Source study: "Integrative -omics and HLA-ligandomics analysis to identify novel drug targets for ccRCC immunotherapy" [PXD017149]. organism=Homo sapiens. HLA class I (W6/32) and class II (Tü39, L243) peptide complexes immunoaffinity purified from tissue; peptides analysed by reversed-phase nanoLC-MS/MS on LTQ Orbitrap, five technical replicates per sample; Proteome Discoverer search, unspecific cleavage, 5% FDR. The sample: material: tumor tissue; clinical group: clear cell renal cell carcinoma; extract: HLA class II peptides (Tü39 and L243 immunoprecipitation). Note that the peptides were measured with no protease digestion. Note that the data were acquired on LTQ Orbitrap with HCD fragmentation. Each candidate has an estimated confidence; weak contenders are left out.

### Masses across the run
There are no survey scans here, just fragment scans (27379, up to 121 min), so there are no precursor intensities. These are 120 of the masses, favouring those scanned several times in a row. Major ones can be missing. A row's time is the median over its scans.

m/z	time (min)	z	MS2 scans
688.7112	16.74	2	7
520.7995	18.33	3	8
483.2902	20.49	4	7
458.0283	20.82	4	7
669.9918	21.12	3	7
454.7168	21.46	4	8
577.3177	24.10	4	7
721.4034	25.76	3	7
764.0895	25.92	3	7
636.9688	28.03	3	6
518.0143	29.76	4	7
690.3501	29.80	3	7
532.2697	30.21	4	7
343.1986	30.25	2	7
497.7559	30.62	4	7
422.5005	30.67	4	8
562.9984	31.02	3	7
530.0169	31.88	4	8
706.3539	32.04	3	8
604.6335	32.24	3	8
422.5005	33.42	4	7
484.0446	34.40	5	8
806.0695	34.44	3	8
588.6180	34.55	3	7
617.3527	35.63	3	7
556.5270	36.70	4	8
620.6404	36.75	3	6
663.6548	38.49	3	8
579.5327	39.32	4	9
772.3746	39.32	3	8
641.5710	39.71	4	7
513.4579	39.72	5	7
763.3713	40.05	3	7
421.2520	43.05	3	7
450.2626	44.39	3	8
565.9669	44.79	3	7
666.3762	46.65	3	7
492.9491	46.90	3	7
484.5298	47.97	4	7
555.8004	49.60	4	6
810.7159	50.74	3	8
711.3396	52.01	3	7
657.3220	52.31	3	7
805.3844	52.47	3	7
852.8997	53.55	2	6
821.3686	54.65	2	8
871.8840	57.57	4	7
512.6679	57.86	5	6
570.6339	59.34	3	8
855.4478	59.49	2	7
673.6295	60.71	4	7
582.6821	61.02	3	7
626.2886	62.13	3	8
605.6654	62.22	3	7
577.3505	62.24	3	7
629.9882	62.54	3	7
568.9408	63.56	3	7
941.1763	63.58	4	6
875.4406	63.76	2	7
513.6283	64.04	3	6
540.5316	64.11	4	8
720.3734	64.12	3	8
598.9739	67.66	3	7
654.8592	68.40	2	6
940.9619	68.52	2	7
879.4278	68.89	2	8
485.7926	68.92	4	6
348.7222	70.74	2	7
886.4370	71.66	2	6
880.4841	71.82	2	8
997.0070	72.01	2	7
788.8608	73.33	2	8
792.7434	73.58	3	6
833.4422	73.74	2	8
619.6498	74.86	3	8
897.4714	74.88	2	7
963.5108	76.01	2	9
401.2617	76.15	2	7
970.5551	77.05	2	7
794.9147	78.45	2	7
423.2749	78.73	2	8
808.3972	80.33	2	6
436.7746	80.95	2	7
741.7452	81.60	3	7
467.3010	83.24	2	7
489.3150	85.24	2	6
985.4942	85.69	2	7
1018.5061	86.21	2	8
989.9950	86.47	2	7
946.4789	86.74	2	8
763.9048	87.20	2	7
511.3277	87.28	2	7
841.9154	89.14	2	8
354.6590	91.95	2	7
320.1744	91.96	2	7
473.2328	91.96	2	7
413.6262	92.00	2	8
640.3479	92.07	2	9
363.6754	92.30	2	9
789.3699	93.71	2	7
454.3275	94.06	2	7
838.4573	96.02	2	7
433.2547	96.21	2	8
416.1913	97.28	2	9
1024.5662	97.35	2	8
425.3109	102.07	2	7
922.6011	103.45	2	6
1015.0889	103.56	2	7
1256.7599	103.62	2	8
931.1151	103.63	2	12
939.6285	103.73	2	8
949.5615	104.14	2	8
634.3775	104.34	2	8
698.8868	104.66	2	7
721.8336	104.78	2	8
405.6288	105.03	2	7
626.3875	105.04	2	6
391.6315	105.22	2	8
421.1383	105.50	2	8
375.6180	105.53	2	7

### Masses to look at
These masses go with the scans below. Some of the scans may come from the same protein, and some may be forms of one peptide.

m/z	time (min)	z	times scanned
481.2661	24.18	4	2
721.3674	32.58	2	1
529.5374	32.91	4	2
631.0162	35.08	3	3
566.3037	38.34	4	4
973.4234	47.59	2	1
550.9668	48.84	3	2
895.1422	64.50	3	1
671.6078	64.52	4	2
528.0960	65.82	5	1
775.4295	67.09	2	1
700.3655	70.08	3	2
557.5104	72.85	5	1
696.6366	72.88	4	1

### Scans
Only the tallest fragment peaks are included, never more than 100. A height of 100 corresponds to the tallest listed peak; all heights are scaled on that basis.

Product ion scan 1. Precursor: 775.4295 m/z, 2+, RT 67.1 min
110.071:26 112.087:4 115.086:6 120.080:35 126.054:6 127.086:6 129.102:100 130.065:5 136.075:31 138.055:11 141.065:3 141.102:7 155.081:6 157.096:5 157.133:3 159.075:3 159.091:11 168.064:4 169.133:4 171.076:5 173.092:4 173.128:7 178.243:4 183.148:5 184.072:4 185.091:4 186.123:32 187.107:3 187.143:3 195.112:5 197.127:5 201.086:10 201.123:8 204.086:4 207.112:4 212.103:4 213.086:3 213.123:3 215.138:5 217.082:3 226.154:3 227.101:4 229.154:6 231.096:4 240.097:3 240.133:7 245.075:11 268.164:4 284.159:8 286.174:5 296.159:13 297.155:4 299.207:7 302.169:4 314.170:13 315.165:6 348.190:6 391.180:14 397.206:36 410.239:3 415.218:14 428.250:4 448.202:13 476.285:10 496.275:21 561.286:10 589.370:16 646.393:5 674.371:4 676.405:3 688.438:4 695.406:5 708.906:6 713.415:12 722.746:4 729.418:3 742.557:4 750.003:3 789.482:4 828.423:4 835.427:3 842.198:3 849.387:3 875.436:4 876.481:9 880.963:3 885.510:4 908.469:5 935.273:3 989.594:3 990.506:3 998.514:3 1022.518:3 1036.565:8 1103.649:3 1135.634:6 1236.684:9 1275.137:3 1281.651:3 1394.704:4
Interpretation: (ac)-ASLTVKAYLLGKED (near certain)
Protein: Sequestosome-1 (SQSTM1, Q13501)
Explained peaks: 391.180 = y3 | 448.202 = y4 | 561.286 = y5 | 674.371 = y6 | 908.469 = y8 | 1036.565 = y9 | 1135.634 = y10 | 1236.684 = y11 | 201.086 = b2 | 314.170 = b3 | 415.218 = b4 | 713.415 = b7 | 876.481 = b8 | 708.906 = b13^2 | 245.075 = y2-H2O | 296.159 = b3-H2O | 397.206 = b4-H2O | 496.275 = b5-H2O | 695.406 = b7-H2O | 173.092 = a2 | 286.174 = a3 | 284.159 = int(SLT-H2O) | 297.155 = int(GKE-H2O) | 299.207 = int(VKA) | 302.169 = int(SLT) | 315.165 = int(GKE) | 348.190 = int(AYL) | 428.250 = int(LGKE) | 476.285 = int(KAYL) | 136.075 = immonium Y

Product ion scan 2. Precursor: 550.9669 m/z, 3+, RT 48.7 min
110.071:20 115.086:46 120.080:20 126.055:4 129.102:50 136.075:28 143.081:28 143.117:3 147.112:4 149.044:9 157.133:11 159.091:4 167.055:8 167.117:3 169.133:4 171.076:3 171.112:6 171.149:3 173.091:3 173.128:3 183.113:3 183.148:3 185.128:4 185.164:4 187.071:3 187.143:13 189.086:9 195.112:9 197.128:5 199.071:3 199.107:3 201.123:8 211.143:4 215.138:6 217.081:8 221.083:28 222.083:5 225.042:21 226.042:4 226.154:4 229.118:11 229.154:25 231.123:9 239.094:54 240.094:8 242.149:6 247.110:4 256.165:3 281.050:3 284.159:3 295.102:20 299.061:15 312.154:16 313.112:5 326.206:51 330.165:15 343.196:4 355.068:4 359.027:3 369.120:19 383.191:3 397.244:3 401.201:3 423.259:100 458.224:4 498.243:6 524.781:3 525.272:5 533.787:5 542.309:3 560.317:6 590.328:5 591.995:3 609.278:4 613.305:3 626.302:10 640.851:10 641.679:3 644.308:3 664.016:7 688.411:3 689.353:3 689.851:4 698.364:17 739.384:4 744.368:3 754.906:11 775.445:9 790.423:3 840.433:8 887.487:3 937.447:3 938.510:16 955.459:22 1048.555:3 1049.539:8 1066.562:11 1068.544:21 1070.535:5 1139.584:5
Interpretation: AALDTIQYSKHPPPL (near certain)
Protein: Sequestosome-1 (SQSTM1, Q13501)
Explained peaks: 229.154 = y2 | 326.206 = y3 | 423.259 = y4 | 560.317 = y5 | 688.411 = y6 | 775.445 = y7 | 938.510 = y8 | 1066.562 = y9 | 533.787 = y9^2 | 590.328 = y10^2 | 640.851 = y11^2 | 698.364 = y12^2 | 754.906 = y13^2 | 790.423 = y14^2 | 143.081 = b2 | 256.165 = b3 | 211.143 = y2-H2O | 1048.555 = y9-H2O | 1049.539 = y9-NH3 | 524.781 = y9-H2O^2 | 525.272 = y9-NH3^2 | 689.353 = y12-H2O^2 | 689.851 = y12-NH3^2 | 115.086 = a2 | 157.133 = int(AL-CO) | 167.117 = int(PP-CO) | 185.128 = int(AL) | 187.143 = int(TI-CO) | 189.086 = int(DT-CO) | 195.112 = int(PP) | 197.128 = int(TI-H2O) | 199.071 = int(DT-H2O) | 201.123 = int(LD-CO) | 215.138 = int(TI) | 217.081 = int(DT) | 229.118 = int(LD) | 242.149 = int(IQ) | 312.154 = int(LDT-H2O) | 330.165 = int(LDT) | 343.196 = int(TIQ) | 401.201 = int(ALDT) | 458.224 = int(DTIQ) | 110.071 = immonium H | 136.075 = immonium Y

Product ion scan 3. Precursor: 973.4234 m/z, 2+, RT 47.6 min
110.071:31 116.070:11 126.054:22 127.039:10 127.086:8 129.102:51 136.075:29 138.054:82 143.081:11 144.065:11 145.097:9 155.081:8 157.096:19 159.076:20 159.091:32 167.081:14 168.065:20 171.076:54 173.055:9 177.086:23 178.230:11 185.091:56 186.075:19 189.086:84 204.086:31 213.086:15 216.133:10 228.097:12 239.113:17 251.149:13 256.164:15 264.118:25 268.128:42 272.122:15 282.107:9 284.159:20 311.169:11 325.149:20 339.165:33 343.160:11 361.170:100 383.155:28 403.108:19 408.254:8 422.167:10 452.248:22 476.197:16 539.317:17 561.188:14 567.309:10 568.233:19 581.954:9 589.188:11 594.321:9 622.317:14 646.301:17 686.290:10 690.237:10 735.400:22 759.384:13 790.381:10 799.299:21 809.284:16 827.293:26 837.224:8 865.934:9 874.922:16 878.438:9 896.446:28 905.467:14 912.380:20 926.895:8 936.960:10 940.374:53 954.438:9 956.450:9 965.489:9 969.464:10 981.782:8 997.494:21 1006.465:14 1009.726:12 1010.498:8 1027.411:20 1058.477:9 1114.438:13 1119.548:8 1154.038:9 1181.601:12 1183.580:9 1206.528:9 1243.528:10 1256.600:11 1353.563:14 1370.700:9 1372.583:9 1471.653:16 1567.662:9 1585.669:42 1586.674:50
Interpretation: GDDDWTHLSSKEVDPSTG (near certain)
Protein: Sequestosome-1 (SQSTM1, Q13501)
Explained peaks: 177.086 = y2 | 264.118 = y3 | 361.170 = y4 | 476.197 = y5 | 1006.465 = y10 | 1119.548 = y11 | 1256.600 = y12 | 173.055 = b2 | 403.108 = b4 | 589.188 = b5 | 690.237 = b6 | 827.293 = b7 | 940.374 = b8 | 1027.411 = b9 | 1114.438 = b10 | 686.290 = b12^2 | 1585.669 = b14 | 159.076 = y2-H2O | 343.160 = y4-H2O | 809.284 = b7-H2O | 1353.563 = b12-H2O | 1567.662 = b14-H2O | 926.895 = b17-H2O^2 | 561.188 = a5 | 799.299 = a7 | 912.380 = a8 | 110.071 = immonium H | 159.091 = immonium W | 1586.674 = b14+i

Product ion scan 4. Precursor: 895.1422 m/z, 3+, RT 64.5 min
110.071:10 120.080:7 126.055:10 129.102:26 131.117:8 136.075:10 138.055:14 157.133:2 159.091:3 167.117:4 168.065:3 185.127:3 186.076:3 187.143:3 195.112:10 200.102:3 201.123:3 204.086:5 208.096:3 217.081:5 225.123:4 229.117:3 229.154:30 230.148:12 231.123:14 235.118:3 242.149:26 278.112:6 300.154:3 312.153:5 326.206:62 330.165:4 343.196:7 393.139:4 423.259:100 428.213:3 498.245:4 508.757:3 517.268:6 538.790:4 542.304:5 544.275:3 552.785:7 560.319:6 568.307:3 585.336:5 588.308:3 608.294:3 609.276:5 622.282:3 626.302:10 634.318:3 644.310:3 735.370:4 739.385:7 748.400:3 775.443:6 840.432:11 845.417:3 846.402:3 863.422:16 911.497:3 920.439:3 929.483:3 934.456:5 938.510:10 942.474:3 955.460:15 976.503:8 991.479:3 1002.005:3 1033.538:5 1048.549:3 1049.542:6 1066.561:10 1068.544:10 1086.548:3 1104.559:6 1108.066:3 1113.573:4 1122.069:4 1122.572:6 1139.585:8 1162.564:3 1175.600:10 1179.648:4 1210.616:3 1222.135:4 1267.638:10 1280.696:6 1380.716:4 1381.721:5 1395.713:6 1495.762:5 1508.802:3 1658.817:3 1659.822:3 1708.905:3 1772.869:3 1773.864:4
Against scan 2, the neutral mass is about 1032.53 Da heavier. Recurring here: scan 2's y2, y3, y4, y5, y7, y8 and y9. Shifted by that mass: that scan's b2 to 1175.600 (b11 here).
Interpretation: LQTKNYDIGAALDTIQYSKHPPPL (near certain)
Protein: Sequestosome-1 (SQSTM1, Q13501)
Explained peaks: 229.154 = y2 | 326.206 = y3 | 423.259 = y4 | 560.319 = y5 | 775.443 = y7 | 938.510 = y8 | 1066.561 = y9 | 1179.648 = y10 | 1280.696 = y11 | 1395.713 = y12 | 1508.802 = y13 | 242.149 = b2 | 343.196 = b3 | 585.336 = b5 | 748.400 = b6 | 863.422 = b7 | 976.503 = b8 | 1033.538 = b9 | 517.268 = b9^2 | 1104.559 = b10 | 552.785 = b10^2 | 1175.600 = b11 | 588.308 = b11^2 | 1048.549 = y9-H2O | 1049.542 = y9-NH3 | 225.123 = b2-NH3 | 568.307 = b5-NH3 | 845.417 = b7-H2O | 846.402 = b7-NH3 | 508.757 = b9-NH3^2 | 1086.548 = b10-H2O | 544.275 = b10-NH3^2 | 1122.069 = b20-H2O^2 | 1122.572 = b20-NH3^2 | 1267.638 = b23-H2O^2 | 157.133 = int(AL-CO) | 167.117 = int(PP-CO) | 185.127 = int(AL) | 195.112 = int(PP) | 200.102 = int(GAA) | 201.123 = int(DI-CO) | 217.081 = int(DT) | 229.117 = int(DI) | 230.148 = int(TK) | 235.118 = int(HP) | 278.112 = int(NY) | 300.154 = int(ALD) | 312.153 = int(LDT-H2O) | 330.165 = int(LDT) | 393.139 = int(NYD) | 110.071 = immonium H | 136.075 = immonium Y

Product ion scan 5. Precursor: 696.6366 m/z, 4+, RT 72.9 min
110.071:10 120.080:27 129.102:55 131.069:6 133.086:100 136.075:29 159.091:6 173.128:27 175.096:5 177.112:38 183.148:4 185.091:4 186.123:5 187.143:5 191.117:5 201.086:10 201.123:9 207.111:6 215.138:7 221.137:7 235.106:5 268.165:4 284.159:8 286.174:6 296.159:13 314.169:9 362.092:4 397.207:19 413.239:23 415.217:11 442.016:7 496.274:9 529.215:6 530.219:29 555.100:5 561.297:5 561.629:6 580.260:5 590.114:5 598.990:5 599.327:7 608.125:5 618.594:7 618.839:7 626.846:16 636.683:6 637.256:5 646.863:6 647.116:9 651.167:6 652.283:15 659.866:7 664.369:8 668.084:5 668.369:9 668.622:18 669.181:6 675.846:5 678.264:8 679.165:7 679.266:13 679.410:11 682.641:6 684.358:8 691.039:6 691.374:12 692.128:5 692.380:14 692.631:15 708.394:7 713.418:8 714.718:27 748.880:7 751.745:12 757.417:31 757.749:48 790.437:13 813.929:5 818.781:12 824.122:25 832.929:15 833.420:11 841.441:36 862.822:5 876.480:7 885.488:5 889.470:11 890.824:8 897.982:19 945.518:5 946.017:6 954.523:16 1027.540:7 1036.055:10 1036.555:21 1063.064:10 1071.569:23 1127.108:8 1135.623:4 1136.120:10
Against scan 1, the neutral mass is about 1233.67 Da heavier. The peaks in common include that scan's b2, b3, b4, b7 and b8.
Interpretation: (ac)-ASLTVKAYLLGKEDAAREIRRFSF (near certain)
Protein: Sequestosome-1 (SQSTM1, Q13501)
Explained peaks: 413.239 = y6^2 | 954.523 = y7 | 626.846 = y10^2 | 684.358 = y11^2 | 748.880 = y12^2 | 841.441 = y14^2 | 561.297 = y14^3 | 897.982 = y15^2 | 598.990 = y15^3 | 636.683 = y16^3 | 1036.055 = y17^2 | 691.039 = y17^3 | 1071.569 = y18^2 | 714.718 = y18^3 | 1135.623 = y19^2 | 757.417 = y19^3 | 790.437 = y20^3 | 824.122 = y21^3 | 890.824 = y23^3 | 668.369 = y23^4 | 201.086 = b2 | 314.169 = b3 | 415.217 = b4 | 713.418 = b7 | 876.480 = b8 | 691.374 = b19^3 | 235.106 = y2-H2O | 675.846 = y11-NH3^2 | 832.929 = y14-NH3^2 | 889.470 = y15-NH3^2 | 945.518 = y16-H2O^2 | 946.017 = y16-NH3^2 | 1027.540 = y17-NH3^2 | 1063.064 = y18-NH3^2 | 1127.108 = y19-NH3^2 | 296.159 = b3-H2O | 397.207 = b4-H2O | 496.274 = b5-H2O | 286.174 = a3 | 692.128 = p-H2O^4 | 692.380 = p-NH3^4 | 173.128 = int(SL-CO) | 186.123 = int(GK) | 187.143 = int(LT-CO) | 201.123 = int(SL) | 215.138 = int(LT) | 120.080 = immonium F | 136.075 = immonium Y | 561.629 = y14^3+i | 599.327 = y15^3+i | 668.622 = y23^4+i | 692.631 = p-NH3^4+i | 757.749 = y19^3+i | 1036.555 = y17^2+i | 1136.120 = y19^2+i

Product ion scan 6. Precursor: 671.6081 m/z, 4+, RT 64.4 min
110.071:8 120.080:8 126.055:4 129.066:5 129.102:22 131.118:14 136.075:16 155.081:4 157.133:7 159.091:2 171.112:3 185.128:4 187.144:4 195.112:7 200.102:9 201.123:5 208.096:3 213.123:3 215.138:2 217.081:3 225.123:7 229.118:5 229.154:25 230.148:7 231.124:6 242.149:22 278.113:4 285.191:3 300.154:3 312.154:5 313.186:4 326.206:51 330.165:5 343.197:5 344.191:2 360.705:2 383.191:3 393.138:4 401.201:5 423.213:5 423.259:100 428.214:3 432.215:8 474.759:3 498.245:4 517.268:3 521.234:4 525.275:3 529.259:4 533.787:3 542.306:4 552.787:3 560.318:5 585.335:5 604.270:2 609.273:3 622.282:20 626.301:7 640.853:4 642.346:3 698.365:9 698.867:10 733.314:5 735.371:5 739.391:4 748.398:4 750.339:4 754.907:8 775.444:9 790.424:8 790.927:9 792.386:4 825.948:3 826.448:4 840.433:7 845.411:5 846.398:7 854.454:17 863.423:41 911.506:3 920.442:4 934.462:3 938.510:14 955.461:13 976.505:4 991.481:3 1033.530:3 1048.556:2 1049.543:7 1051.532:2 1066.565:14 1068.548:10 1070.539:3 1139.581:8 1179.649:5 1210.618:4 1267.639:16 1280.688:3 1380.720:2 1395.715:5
Same neutral mass as scan 4, at another charge and at about the same time. The peaks in common include scan 4's y4, y5, y7, y8, y9, y10, y11 and y12.
Interpretation: LQTKNYDIGAALDTIQYSKHPPPL (near certain)
Protein: Sequestosome-1 (SQSTM1, Q13501)
Explained peaks: 229.154 = y2 | 326.206 = y3 | 423.259 = y4 | 560.318 = y5 | 775.444 = y7 | 938.510 = y8 | 1066.565 = y9 | 533.787 = y9^2 | 1179.649 = y10 | 1280.688 = y11 | 640.853 = y11^2 | 1395.715 = y12 | 698.365 = y12^2 | 754.907 = y13^2 | 790.424 = y14^2 | 825.948 = y15^2 | 854.454 = y16^2 | 242.149 = b2 | 343.197 = b3 | 585.335 = b5 | 748.398 = b6 | 863.423 = b7 | 432.215 = b7^2 | 976.505 = b8 | 1033.530 = b9 | 517.268 = b9^2 | 552.787 = b10^2 | 1048.556 = y9-H2O | 1049.543 = y9-NH3 | 525.275 = y9-NH3^2 | 225.123 = b2-NH3 | 845.411 = b7-H2O | 846.398 = b7-NH3 | 423.213 = b7-H2O^2 | 129.066 = int(GA) | 157.133 = int(AL-CO) | 171.112 = int(IG) | 185.128 = int(AL) | 187.144 = int(TI-CO) | 195.112 = int(PP) | 200.102 = int(GAA) | 201.123 = int(DI-CO) | 215.138 = int(TI) | 217.081 = int(DT) | 229.118 = int(DI) | 230.148 = int(TK) | 278.113 = int(NY) | 300.154 = int(ALD) | 312.154 = int(LDT-H2O) | 313.186 = int(IGAA) | 330.165 = int(LDT) | 344.191 = int(TKN) | 393.138 = int(NYD) | 401.201 = int(ALDT) | 521.234 = int(KNYD) | 110.071 = immonium H | 136.075 = immonium Y | 698.867 = y12^2+i | 790.927 = y14^2+i | 826.448 = y15^2+i

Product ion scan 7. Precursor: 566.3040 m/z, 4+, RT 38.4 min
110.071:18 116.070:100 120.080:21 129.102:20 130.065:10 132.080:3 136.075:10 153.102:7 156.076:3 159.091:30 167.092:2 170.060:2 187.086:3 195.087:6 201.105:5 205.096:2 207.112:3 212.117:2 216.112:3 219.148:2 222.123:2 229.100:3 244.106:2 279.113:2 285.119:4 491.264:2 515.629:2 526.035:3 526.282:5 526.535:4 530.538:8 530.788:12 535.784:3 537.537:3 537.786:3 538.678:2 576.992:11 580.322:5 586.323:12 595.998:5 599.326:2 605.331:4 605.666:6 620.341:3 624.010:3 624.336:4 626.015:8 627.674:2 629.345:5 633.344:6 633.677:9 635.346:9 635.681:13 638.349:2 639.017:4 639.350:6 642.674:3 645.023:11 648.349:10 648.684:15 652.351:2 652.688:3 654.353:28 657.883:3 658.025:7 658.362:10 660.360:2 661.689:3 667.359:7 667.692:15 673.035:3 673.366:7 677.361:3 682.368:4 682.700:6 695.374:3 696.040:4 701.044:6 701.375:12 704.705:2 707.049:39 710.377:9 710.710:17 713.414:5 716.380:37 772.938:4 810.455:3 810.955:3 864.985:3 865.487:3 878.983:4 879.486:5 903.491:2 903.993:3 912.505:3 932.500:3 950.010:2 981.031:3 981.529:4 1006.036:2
Interpretation: FSHSRWLRKVKHGHFGWP (very likely)
Protein: Sequestosome-1 (SQSTM1, Q13501)
Explained peaks: 116.070 = y1 | 535.784 = b8^2 | 713.414 = b11^2 | 810.455 = b13^2 | 878.983 = b14^2 | 586.323 = b14^3 | 635.346 = b15^3 | 981.031 = b16^2 | 654.353 = b16^3 | 716.380 = b17^3 | 1006.036 = y16-NH3^2 | 772.938 = b12-H2O^2 | 207.112 = a2 | 110.071 = immonium H | 120.080 = immonium F | 159.091 = immonium W | 635.681 = b15^3+i | 810.955 = b13^2+i | 879.486 = b14^2+i | 981.529 = b16^2+i

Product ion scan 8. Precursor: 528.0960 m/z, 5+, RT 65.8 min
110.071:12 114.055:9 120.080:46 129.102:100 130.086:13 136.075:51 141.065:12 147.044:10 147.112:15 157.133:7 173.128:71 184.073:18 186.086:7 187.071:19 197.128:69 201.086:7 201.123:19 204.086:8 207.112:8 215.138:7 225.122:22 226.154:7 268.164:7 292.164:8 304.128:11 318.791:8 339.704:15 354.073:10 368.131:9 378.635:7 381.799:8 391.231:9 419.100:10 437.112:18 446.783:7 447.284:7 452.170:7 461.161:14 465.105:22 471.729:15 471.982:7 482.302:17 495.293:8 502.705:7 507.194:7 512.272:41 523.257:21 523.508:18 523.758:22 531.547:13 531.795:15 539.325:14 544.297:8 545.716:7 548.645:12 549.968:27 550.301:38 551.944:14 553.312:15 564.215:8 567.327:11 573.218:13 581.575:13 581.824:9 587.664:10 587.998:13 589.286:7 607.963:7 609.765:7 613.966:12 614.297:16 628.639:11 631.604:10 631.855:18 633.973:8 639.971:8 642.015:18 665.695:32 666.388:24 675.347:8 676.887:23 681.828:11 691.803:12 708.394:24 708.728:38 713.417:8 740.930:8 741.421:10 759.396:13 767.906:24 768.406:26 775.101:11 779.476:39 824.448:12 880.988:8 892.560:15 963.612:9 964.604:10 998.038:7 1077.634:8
Relative to scan 5, this peptide measures about 147.07 Da lighter. The peaks in common include that scan's b2 and b7. Moved by the same mass, divided by the ion's charge: scan 5's y6^2 to 339.704 (y5^2 here), y10^2 to 553.312 (y9^2 here), y12^2 to 675.347 (y11^2 here), y14^2 to 767.906 (y13^2 here), y14^3 to 512.272 (y13^3 here).
Interpretation: (ac)-ASLTVKAYLLGKEDAAREIRRFS (near certain)
Protein: Sequestosome-1 (SQSTM1, Q13501)
Explained peaks: 339.704 = y5^2 | 553.312 = y9^2 | 675.347 = y11^2 | 767.906 = y13^2 | 512.272 = y13^3 | 824.448 = y14^2 | 549.968 = y14^3 | 880.988 = y15^2 | 587.664 = y15^3 | 642.015 = y16^3 | 998.038 = y17^2 | 665.695 = y17^3 | 708.394 = y18^3 | 741.421 = y19^3 | 775.101 = y20^3 | 114.055 = b1 | 201.086 = b2 | 713.417 = b7 | 759.396 = y13-NH3^2 | 120.080 = immonium F | 136.075 = immonium Y | 550.301 = y14^3+i | 587.998 = y15^3+i | 708.728 = y18^3+i | 768.406 = y13^2+i

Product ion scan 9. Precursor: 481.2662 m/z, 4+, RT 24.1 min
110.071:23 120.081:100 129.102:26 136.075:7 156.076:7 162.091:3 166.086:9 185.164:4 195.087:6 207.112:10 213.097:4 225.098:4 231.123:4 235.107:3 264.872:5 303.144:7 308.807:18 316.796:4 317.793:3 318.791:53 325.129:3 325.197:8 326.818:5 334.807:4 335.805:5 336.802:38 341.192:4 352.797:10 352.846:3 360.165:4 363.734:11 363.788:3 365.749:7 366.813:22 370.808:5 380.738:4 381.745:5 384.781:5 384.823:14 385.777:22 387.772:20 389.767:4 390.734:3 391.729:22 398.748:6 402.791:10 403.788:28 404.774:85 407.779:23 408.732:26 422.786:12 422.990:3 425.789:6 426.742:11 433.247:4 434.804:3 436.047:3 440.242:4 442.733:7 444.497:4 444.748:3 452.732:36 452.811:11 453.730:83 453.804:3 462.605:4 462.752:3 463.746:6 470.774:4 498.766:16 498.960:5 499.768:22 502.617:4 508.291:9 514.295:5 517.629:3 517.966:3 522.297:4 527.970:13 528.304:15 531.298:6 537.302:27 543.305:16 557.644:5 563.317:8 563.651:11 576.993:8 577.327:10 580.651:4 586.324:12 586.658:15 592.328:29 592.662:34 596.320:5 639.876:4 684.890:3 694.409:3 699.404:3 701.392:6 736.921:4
Interpretation: FSHSRWLRKVKHGHF (near certain)
Protein: Sequestosome-1 (SQSTM1, Q13501)
Explained peaks: 166.086 = y1 | 303.144 = y2 | 360.165 = y3 | 426.742 = y7^2 | 517.629 = y12^3 | 563.317 = y13^3 | 592.328 = y14^3 | 444.497 = y14^4 | 235.107 = b2 | 433.247 = b10^3 | 586.324 = b14^3 | 207.112 = a2 | 110.071 = immonium H | 120.081 = immonium F | 444.748 = y14^4+i | 517.966 = y12^3+i | 563.651 = y13^3+i | 586.658 = b14^3+i | 592.662 = y14^3+i

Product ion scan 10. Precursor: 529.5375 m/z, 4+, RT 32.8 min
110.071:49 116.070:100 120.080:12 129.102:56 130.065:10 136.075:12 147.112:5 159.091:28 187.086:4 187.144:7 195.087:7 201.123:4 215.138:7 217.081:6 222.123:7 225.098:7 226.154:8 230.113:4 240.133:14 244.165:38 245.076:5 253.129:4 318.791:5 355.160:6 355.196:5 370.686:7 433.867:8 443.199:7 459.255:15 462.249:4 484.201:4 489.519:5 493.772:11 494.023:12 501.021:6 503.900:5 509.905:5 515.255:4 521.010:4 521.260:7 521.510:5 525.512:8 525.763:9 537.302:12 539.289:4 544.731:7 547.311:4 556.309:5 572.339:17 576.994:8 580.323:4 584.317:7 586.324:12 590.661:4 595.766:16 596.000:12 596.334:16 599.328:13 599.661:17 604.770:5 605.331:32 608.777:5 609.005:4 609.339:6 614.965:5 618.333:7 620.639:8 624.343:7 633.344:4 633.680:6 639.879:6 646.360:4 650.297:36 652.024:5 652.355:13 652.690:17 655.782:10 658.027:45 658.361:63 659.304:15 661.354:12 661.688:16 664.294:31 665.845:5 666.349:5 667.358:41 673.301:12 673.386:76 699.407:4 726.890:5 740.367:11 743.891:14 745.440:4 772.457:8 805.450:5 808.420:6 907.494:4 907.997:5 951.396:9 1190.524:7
Relative to scan 7, this peptide measures about 147.07 Da lighter. Shared peaks include that scan's y1. Moved by the same mass, divided by the ion's charge: scan 7's b8^2 to 462.249 (b7^2 here), b11^2 to 639.879 (b10^2 here), b14^2 to 805.450 (b13^2 here), b14^3 to 537.302 (b13^3 here), b15^3 to 586.324 (b14^3 here).
Interpretation: SHSRWLRKVKHGHFGWP (very likely)
Protein: Sequestosome-1 (SQSTM1, Q13501)
Explained peaks: 116.070 = y1 | 225.098 = b2 | 462.249 = b7^2 | 639.879 = b10^2 | 805.450 = b13^2 | 537.302 = b13^3 | 586.324 = b14^3 | 907.494 = b15^2 | 605.331 = b15^3 | 667.358 = b16^3 | 699.407 = b11-H2O^2 | 110.071 = immonium H | 120.080 = immonium F | 159.091 = immonium W | 907.997 = b15^2+i
Probably co-isolated: EKDEYACRVNHVTLSQPK, charge 4, m/z 530.02; its peaks: 147.112 = y1 | 244.165 = y2 | 459.255 = y4 | 572.339 = y5 | 673.386 = y6 | 772.457 = y7

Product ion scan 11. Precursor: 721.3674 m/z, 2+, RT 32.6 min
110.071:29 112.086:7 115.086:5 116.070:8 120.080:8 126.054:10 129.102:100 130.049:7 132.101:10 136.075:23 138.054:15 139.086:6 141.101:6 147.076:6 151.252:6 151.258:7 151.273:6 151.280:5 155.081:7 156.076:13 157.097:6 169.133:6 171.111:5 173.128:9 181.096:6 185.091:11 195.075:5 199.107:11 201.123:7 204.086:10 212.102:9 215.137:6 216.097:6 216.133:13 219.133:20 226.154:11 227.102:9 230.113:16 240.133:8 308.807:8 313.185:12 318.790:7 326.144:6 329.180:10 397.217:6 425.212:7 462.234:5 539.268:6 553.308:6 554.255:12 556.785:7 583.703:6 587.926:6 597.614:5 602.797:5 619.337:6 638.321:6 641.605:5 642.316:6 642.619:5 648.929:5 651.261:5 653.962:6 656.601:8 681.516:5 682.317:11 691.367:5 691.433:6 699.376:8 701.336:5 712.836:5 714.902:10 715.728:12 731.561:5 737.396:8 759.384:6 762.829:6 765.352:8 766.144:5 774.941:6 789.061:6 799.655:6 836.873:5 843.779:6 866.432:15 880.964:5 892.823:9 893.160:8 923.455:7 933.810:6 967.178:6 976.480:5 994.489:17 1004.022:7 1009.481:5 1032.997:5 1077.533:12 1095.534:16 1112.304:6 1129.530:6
Interpretation: PSKPGGNVEGATQSL (near certain)
Protein: Sequestosome-1 (SQSTM1, Q13501)
Explained peaks: 132.101 = y1 | 219.133 = y2 | 185.091 = b2 | 313.185 = b3 | 638.321 = b7 | 737.396 = b8 | 866.432 = b9 | 923.455 = b10 | 462.234 = b10^2 | 994.489 = b11 | 1095.534 = b12 | 201.123 = y2-H2O | 329.180 = y3-H2O | 425.212 = b9-NH3^2 | 976.480 = b11-H2O | 1077.533 = b12-H2O | 539.268 = b12-H2O^2 | 157.097 = a2 | 212.102 = int(PGG) | 230.113 = int(GAT) | 326.144 = int(PGGN) | 554.255 = int(PGGNVE)

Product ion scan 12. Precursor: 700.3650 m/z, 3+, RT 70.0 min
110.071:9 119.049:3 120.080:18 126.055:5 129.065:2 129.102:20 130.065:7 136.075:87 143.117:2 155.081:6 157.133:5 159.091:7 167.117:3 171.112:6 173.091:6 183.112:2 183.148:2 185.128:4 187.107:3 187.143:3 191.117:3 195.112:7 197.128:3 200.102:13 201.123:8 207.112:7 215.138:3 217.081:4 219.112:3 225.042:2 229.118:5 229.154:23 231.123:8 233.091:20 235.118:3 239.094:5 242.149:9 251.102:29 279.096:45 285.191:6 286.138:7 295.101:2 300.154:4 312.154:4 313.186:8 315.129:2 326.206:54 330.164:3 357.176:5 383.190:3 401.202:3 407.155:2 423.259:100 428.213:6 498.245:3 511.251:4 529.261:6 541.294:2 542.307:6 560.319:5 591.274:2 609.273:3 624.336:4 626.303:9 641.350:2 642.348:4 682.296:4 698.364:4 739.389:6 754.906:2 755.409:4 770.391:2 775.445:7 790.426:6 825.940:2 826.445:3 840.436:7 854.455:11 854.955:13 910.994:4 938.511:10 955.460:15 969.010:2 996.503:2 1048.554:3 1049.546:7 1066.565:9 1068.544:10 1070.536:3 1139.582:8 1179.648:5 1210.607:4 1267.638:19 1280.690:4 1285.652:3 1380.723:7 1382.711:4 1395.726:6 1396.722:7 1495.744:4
Against scan 2, the neutral mass is about 448.19 Da heavier. The peaks in common include that scan's y4, y5, y7, y8, y9, y12^2, y13^2 and y14^2. Moved by the same mass: that scan's b2 to 591.274 (b6 here).
Interpretation: YDIGAALDTIQYSKHPPPL (near certain)
Protein: Sequestosome-1 (SQSTM1, Q13501)
Explained peaks: 229.154 = y2 | 326.206 = y3 | 423.259 = y4 | 560.319 = y5 | 775.445 = y7 | 938.511 = y8 | 1066.565 = y9 | 1179.648 = y10 | 1280.690 = y11 | 1395.726 = y12 | 698.364 = y12^2 | 754.906 = y13^2 | 790.426 = y14^2 | 825.940 = y15^2 | 854.455 = y16^2 | 910.994 = y17^2 | 279.096 = b2 | 591.274 = b6 | 770.391 = b14^2 | 1048.554 = y9-H2O | 1049.546 = y9-NH3 | 251.102 = a2 | 129.065 = int(GA) | 143.117 = int(IG-CO) | 157.133 = int(AL-CO) | 167.117 = int(PP-CO) | 171.112 = int(IG) | 185.128 = int(AL) | 187.143 = int(TI-CO) | 195.112 = int(PP) | 197.128 = int(TI-H2O) | 200.102 = int(GAA) | 201.123 = int(DI-CO) | 215.138 = int(TI) | 217.081 = int(DT) | 229.118 = int(DI) | 235.118 = int(HP) | 242.149 = int(IQ) | 286.138 = int(DIG) | 300.154 = int(ALD) | 312.154 = int(LDT-H2O) | 313.186 = int(IGAA) | 330.164 = int(LDT) | 357.176 = int(DIGA) | 401.202 = int(ALDT) | 110.071 = immonium H | 136.075 = immonium Y | 755.409 = y13^2+i | 826.445 = y15^2+i | 854.955 = y16^2+i | 1396.722 = y12+i

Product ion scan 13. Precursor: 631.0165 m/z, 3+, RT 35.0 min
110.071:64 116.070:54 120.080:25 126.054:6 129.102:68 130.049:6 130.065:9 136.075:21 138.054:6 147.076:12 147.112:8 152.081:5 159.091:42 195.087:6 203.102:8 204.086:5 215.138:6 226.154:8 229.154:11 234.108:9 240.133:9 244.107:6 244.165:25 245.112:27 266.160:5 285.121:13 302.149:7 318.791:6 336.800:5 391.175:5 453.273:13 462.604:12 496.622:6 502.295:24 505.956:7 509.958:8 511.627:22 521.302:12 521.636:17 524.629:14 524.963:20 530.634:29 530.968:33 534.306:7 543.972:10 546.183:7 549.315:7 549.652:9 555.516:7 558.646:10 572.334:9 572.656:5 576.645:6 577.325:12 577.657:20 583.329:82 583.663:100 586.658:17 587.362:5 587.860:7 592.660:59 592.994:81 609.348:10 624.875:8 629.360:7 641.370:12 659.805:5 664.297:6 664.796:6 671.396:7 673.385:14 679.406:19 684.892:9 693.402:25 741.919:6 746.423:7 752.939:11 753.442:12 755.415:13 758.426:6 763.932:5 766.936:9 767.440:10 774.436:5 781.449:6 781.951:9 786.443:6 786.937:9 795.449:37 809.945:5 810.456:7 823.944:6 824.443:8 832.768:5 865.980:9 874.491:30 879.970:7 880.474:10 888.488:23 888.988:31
Against scan 10, the neutral mass is about 224.09 Da lighter. Shared peaks include that scan's y1. Moved by the same mass, divided by the ion's charge: scan 10's b13^2 to 693.402 (b11^2 here), b15^2 to 795.449 (b13^2 here).
Interpretation: SRWLRKVKHGHFGWP (very likely)
Protein: Sequestosome-1 (SQSTM1, Q13501)
Explained peaks: 116.070 = y1 | 302.149 = y2 | 624.875 = b10^2 | 693.402 = b11^2 | 766.936 = b12^2 | 795.449 = b13^2 | 888.488 = b14^2 | 587.362 = b9-H2O^2 | 684.892 = b11-NH3^2 | 758.426 = b12-NH3^2 | 786.443 = b13-H2O^2 | 786.937 = b13-NH3^2 | 879.970 = b14-NH3^2 | 391.175 = int(FGW) | 110.071 = immonium H | 120.080 = immonium F | 159.091 = immonium W | 587.860 = b9-H2O^2+i | 767.440 = b12^2+i | 880.474 = b14-NH3^2+i | 888.988 = b14^2+i

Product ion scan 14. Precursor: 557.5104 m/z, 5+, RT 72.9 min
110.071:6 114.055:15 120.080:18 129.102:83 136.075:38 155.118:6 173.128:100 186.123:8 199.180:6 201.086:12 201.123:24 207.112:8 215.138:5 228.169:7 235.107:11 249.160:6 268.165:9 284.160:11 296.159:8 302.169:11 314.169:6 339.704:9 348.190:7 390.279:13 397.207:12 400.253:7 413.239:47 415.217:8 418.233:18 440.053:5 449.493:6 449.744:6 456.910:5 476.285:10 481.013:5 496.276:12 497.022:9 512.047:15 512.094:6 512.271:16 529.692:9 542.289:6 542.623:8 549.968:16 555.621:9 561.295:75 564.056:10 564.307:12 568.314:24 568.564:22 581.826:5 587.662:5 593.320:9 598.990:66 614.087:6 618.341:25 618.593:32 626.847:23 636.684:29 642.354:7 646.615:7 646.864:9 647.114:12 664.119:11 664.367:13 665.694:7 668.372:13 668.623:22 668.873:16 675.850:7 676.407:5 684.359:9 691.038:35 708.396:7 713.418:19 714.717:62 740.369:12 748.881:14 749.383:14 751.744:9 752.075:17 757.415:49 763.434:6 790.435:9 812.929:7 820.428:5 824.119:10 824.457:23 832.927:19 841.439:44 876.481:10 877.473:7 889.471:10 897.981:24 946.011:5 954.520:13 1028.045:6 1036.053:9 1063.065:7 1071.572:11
Same neutral mass as scan 5, in a different charge state and at about the same time. The peaks in common include scan 5's y16^3, y17^2, y17^3, y18^2, y18^3, y19^3, y20^3 and y21^3.
Interpretation: (ac)-ASLTVKAYLLGKEDAAREIRRFSF (near certain)
Protein: Sequestosome-1 (SQSTM1, Q13501)
Explained peaks: 413.239 = y6^2 | 954.520 = y7 | 626.847 = y10^2 | 418.233 = y10^3 | 684.359 = y11^2 | 748.881 = y12^2 | 812.929 = y13^2 | 542.289 = y13^3 | 841.439 = y14^2 | 561.295 = y14^3 | 897.981 = y15^2 | 598.990 = y15^3 | 636.684 = y16^3 | 1036.053 = y17^2 | 691.038 = y17^3 | 1071.572 = y18^2 | 714.717 = y18^3 | 757.415 = y19^3 | 790.435 = y20^3 | 824.119 = y21^3 | 114.055 = b1 | 201.086 = b2 | 314.169 = b3 | 415.217 = b4 | 713.418 = b7 | 876.481 = b8 | 235.107 = y2-H2O | 675.850 = y11-NH3^2 | 740.369 = y12-NH3^2 | 832.927 = y14-NH3^2 | 889.471 = y15-NH3^2 | 946.011 = y16-NH3^2 | 1063.065 = y18-NH3^2 | 296.159 = b3-H2O | 397.207 = b4-H2O | 496.276 = b5-H2O | 173.128 = int(SL-CO) | 186.123 = int(GK) | 201.123 = int(SL) | 215.138 = int(LT) | 228.169 = int(VK) | 284.160 = int(SLT-H2O) | 302.169 = int(SLT) | 348.190 = int(AYL) | 400.253 = int(TVKA) | 476.285 = int(KAYL) | 120.080 = immonium F | 136.075 = immonium Y | 542.623 = y13^3+i | 749.383 = y12^2+i | 824.457 = y21^3+i

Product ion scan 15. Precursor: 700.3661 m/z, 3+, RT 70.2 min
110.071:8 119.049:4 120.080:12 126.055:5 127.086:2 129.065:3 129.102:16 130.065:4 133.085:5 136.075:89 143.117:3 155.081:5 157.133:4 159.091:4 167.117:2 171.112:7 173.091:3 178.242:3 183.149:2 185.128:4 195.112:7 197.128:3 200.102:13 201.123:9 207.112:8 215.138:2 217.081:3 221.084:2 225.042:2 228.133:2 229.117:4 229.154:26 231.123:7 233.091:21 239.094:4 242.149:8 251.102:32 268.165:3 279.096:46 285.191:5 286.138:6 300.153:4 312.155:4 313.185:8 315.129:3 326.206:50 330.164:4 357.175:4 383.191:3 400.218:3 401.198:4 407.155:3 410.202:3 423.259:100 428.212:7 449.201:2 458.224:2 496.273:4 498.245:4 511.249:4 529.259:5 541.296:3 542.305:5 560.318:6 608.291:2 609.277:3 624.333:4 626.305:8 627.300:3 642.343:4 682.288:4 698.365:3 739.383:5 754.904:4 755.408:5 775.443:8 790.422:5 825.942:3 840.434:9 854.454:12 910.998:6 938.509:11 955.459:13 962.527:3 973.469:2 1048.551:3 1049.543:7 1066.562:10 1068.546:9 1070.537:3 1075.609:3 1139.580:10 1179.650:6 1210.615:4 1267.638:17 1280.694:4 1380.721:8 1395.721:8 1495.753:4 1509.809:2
Same precursor as scan 12 and at about the same time. Shared peaks include scan 12's y11, y12, y12^2, y13^2, y14^2, y15^2, y16^2 and y17^2.
Interpretation: YDIGAALDTIQYSKHPPPL (near certain)
Protein: Sequestosome-1 (SQSTM1, Q13501)
Explained peaks: 229.154 = y2 | 326.206 = y3 | 423.259 = y4 | 560.318 = y5 | 775.443 = y7 | 938.509 = y8 | 1066.562 = y9 | 1179.650 = y10 | 1280.694 = y11 | 1395.721 = y12 | 698.365 = y12^2 | 754.904 = y13^2 | 790.422 = y14^2 | 825.942 = y15^2 | 854.454 = y16^2 | 910.998 = y17^2 | 279.096 = b2 | 449.201 = b4 | 1048.551 = y9-H2O | 1049.543 = y9-NH3 | 251.102 = a2 | 129.065 = int(GA) | 143.117 = int(IG-CO) | 157.133 = int(AL-CO) | 167.117 = int(PP-CO) | 171.112 = int(IG) | 185.128 = int(AL) | 195.112 = int(PP) | 197.128 = int(TI-H2O) | 200.102 = int(GAA) | 201.123 = int(DI-CO) | 215.138 = int(TI) | 217.081 = int(DT) | 229.117 = int(DI) | 242.149 = int(IQ) | 286.138 = int(DIG) | 300.153 = int(ALD) | 312.155 = int(LDT-H2O) | 313.185 = int(IGAA) | 330.164 = int(LDT) | 357.175 = int(DIGA) | 401.198 = int(ALDT) | 458.224 = int(DTIQ) | 110.071 = immonium H | 136.075 = immonium Y | 755.408 = y13^2+i

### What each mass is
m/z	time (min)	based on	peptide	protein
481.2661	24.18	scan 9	FSHSRWLRKVKHGHF	SQSTM1
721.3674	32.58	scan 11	PSKPGGNVEGATQSL	SQSTM1
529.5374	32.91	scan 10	SHSRWLRKVKHGHFGWP	SQSTM1
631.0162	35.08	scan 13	SRWLRKVKHGHFGWP	SQSTM1
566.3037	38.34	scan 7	FSHSRWLRKVKHGHFGWP	SQSTM1
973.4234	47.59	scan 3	GDDDWTHLSSKEVDPSTG	SQSTM1
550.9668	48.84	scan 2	AALDTIQYSKHPPPL	SQSTM1
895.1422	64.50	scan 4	LQTKNYDIGAALDTIQYSKHPPPL	SQSTM1
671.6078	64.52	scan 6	LQTKNYDIGAALDTIQYSKHPPPL	SQSTM1
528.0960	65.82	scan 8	(ac)-ASLTVKAYLLGKEDAAREIRRFS	SQSTM1
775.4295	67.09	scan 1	(ac)-ASLTVKAYLLGKED	SQSTM1
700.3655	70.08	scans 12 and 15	YDIGAALDTIQYSKHPPPL	SQSTM1
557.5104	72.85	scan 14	(ac)-ASLTVKAYLLGKEDAAREIRRFSF	SQSTM1
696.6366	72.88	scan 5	(ac)-ASLTVKAYLLGKEDAAREIRRFSF	SQSTM1

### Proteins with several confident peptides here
- Scans 1, 2, 3, 4, 5, 6, 7, 8, 9, 10, 11, 12, 13, 14 and 15: 12 peptides of Sequestosome-1 (SQSTM1, Q13501). These scans cover residues 2-25, 179-196, 293-307, 334-351 and 417-440 of its 440 residues.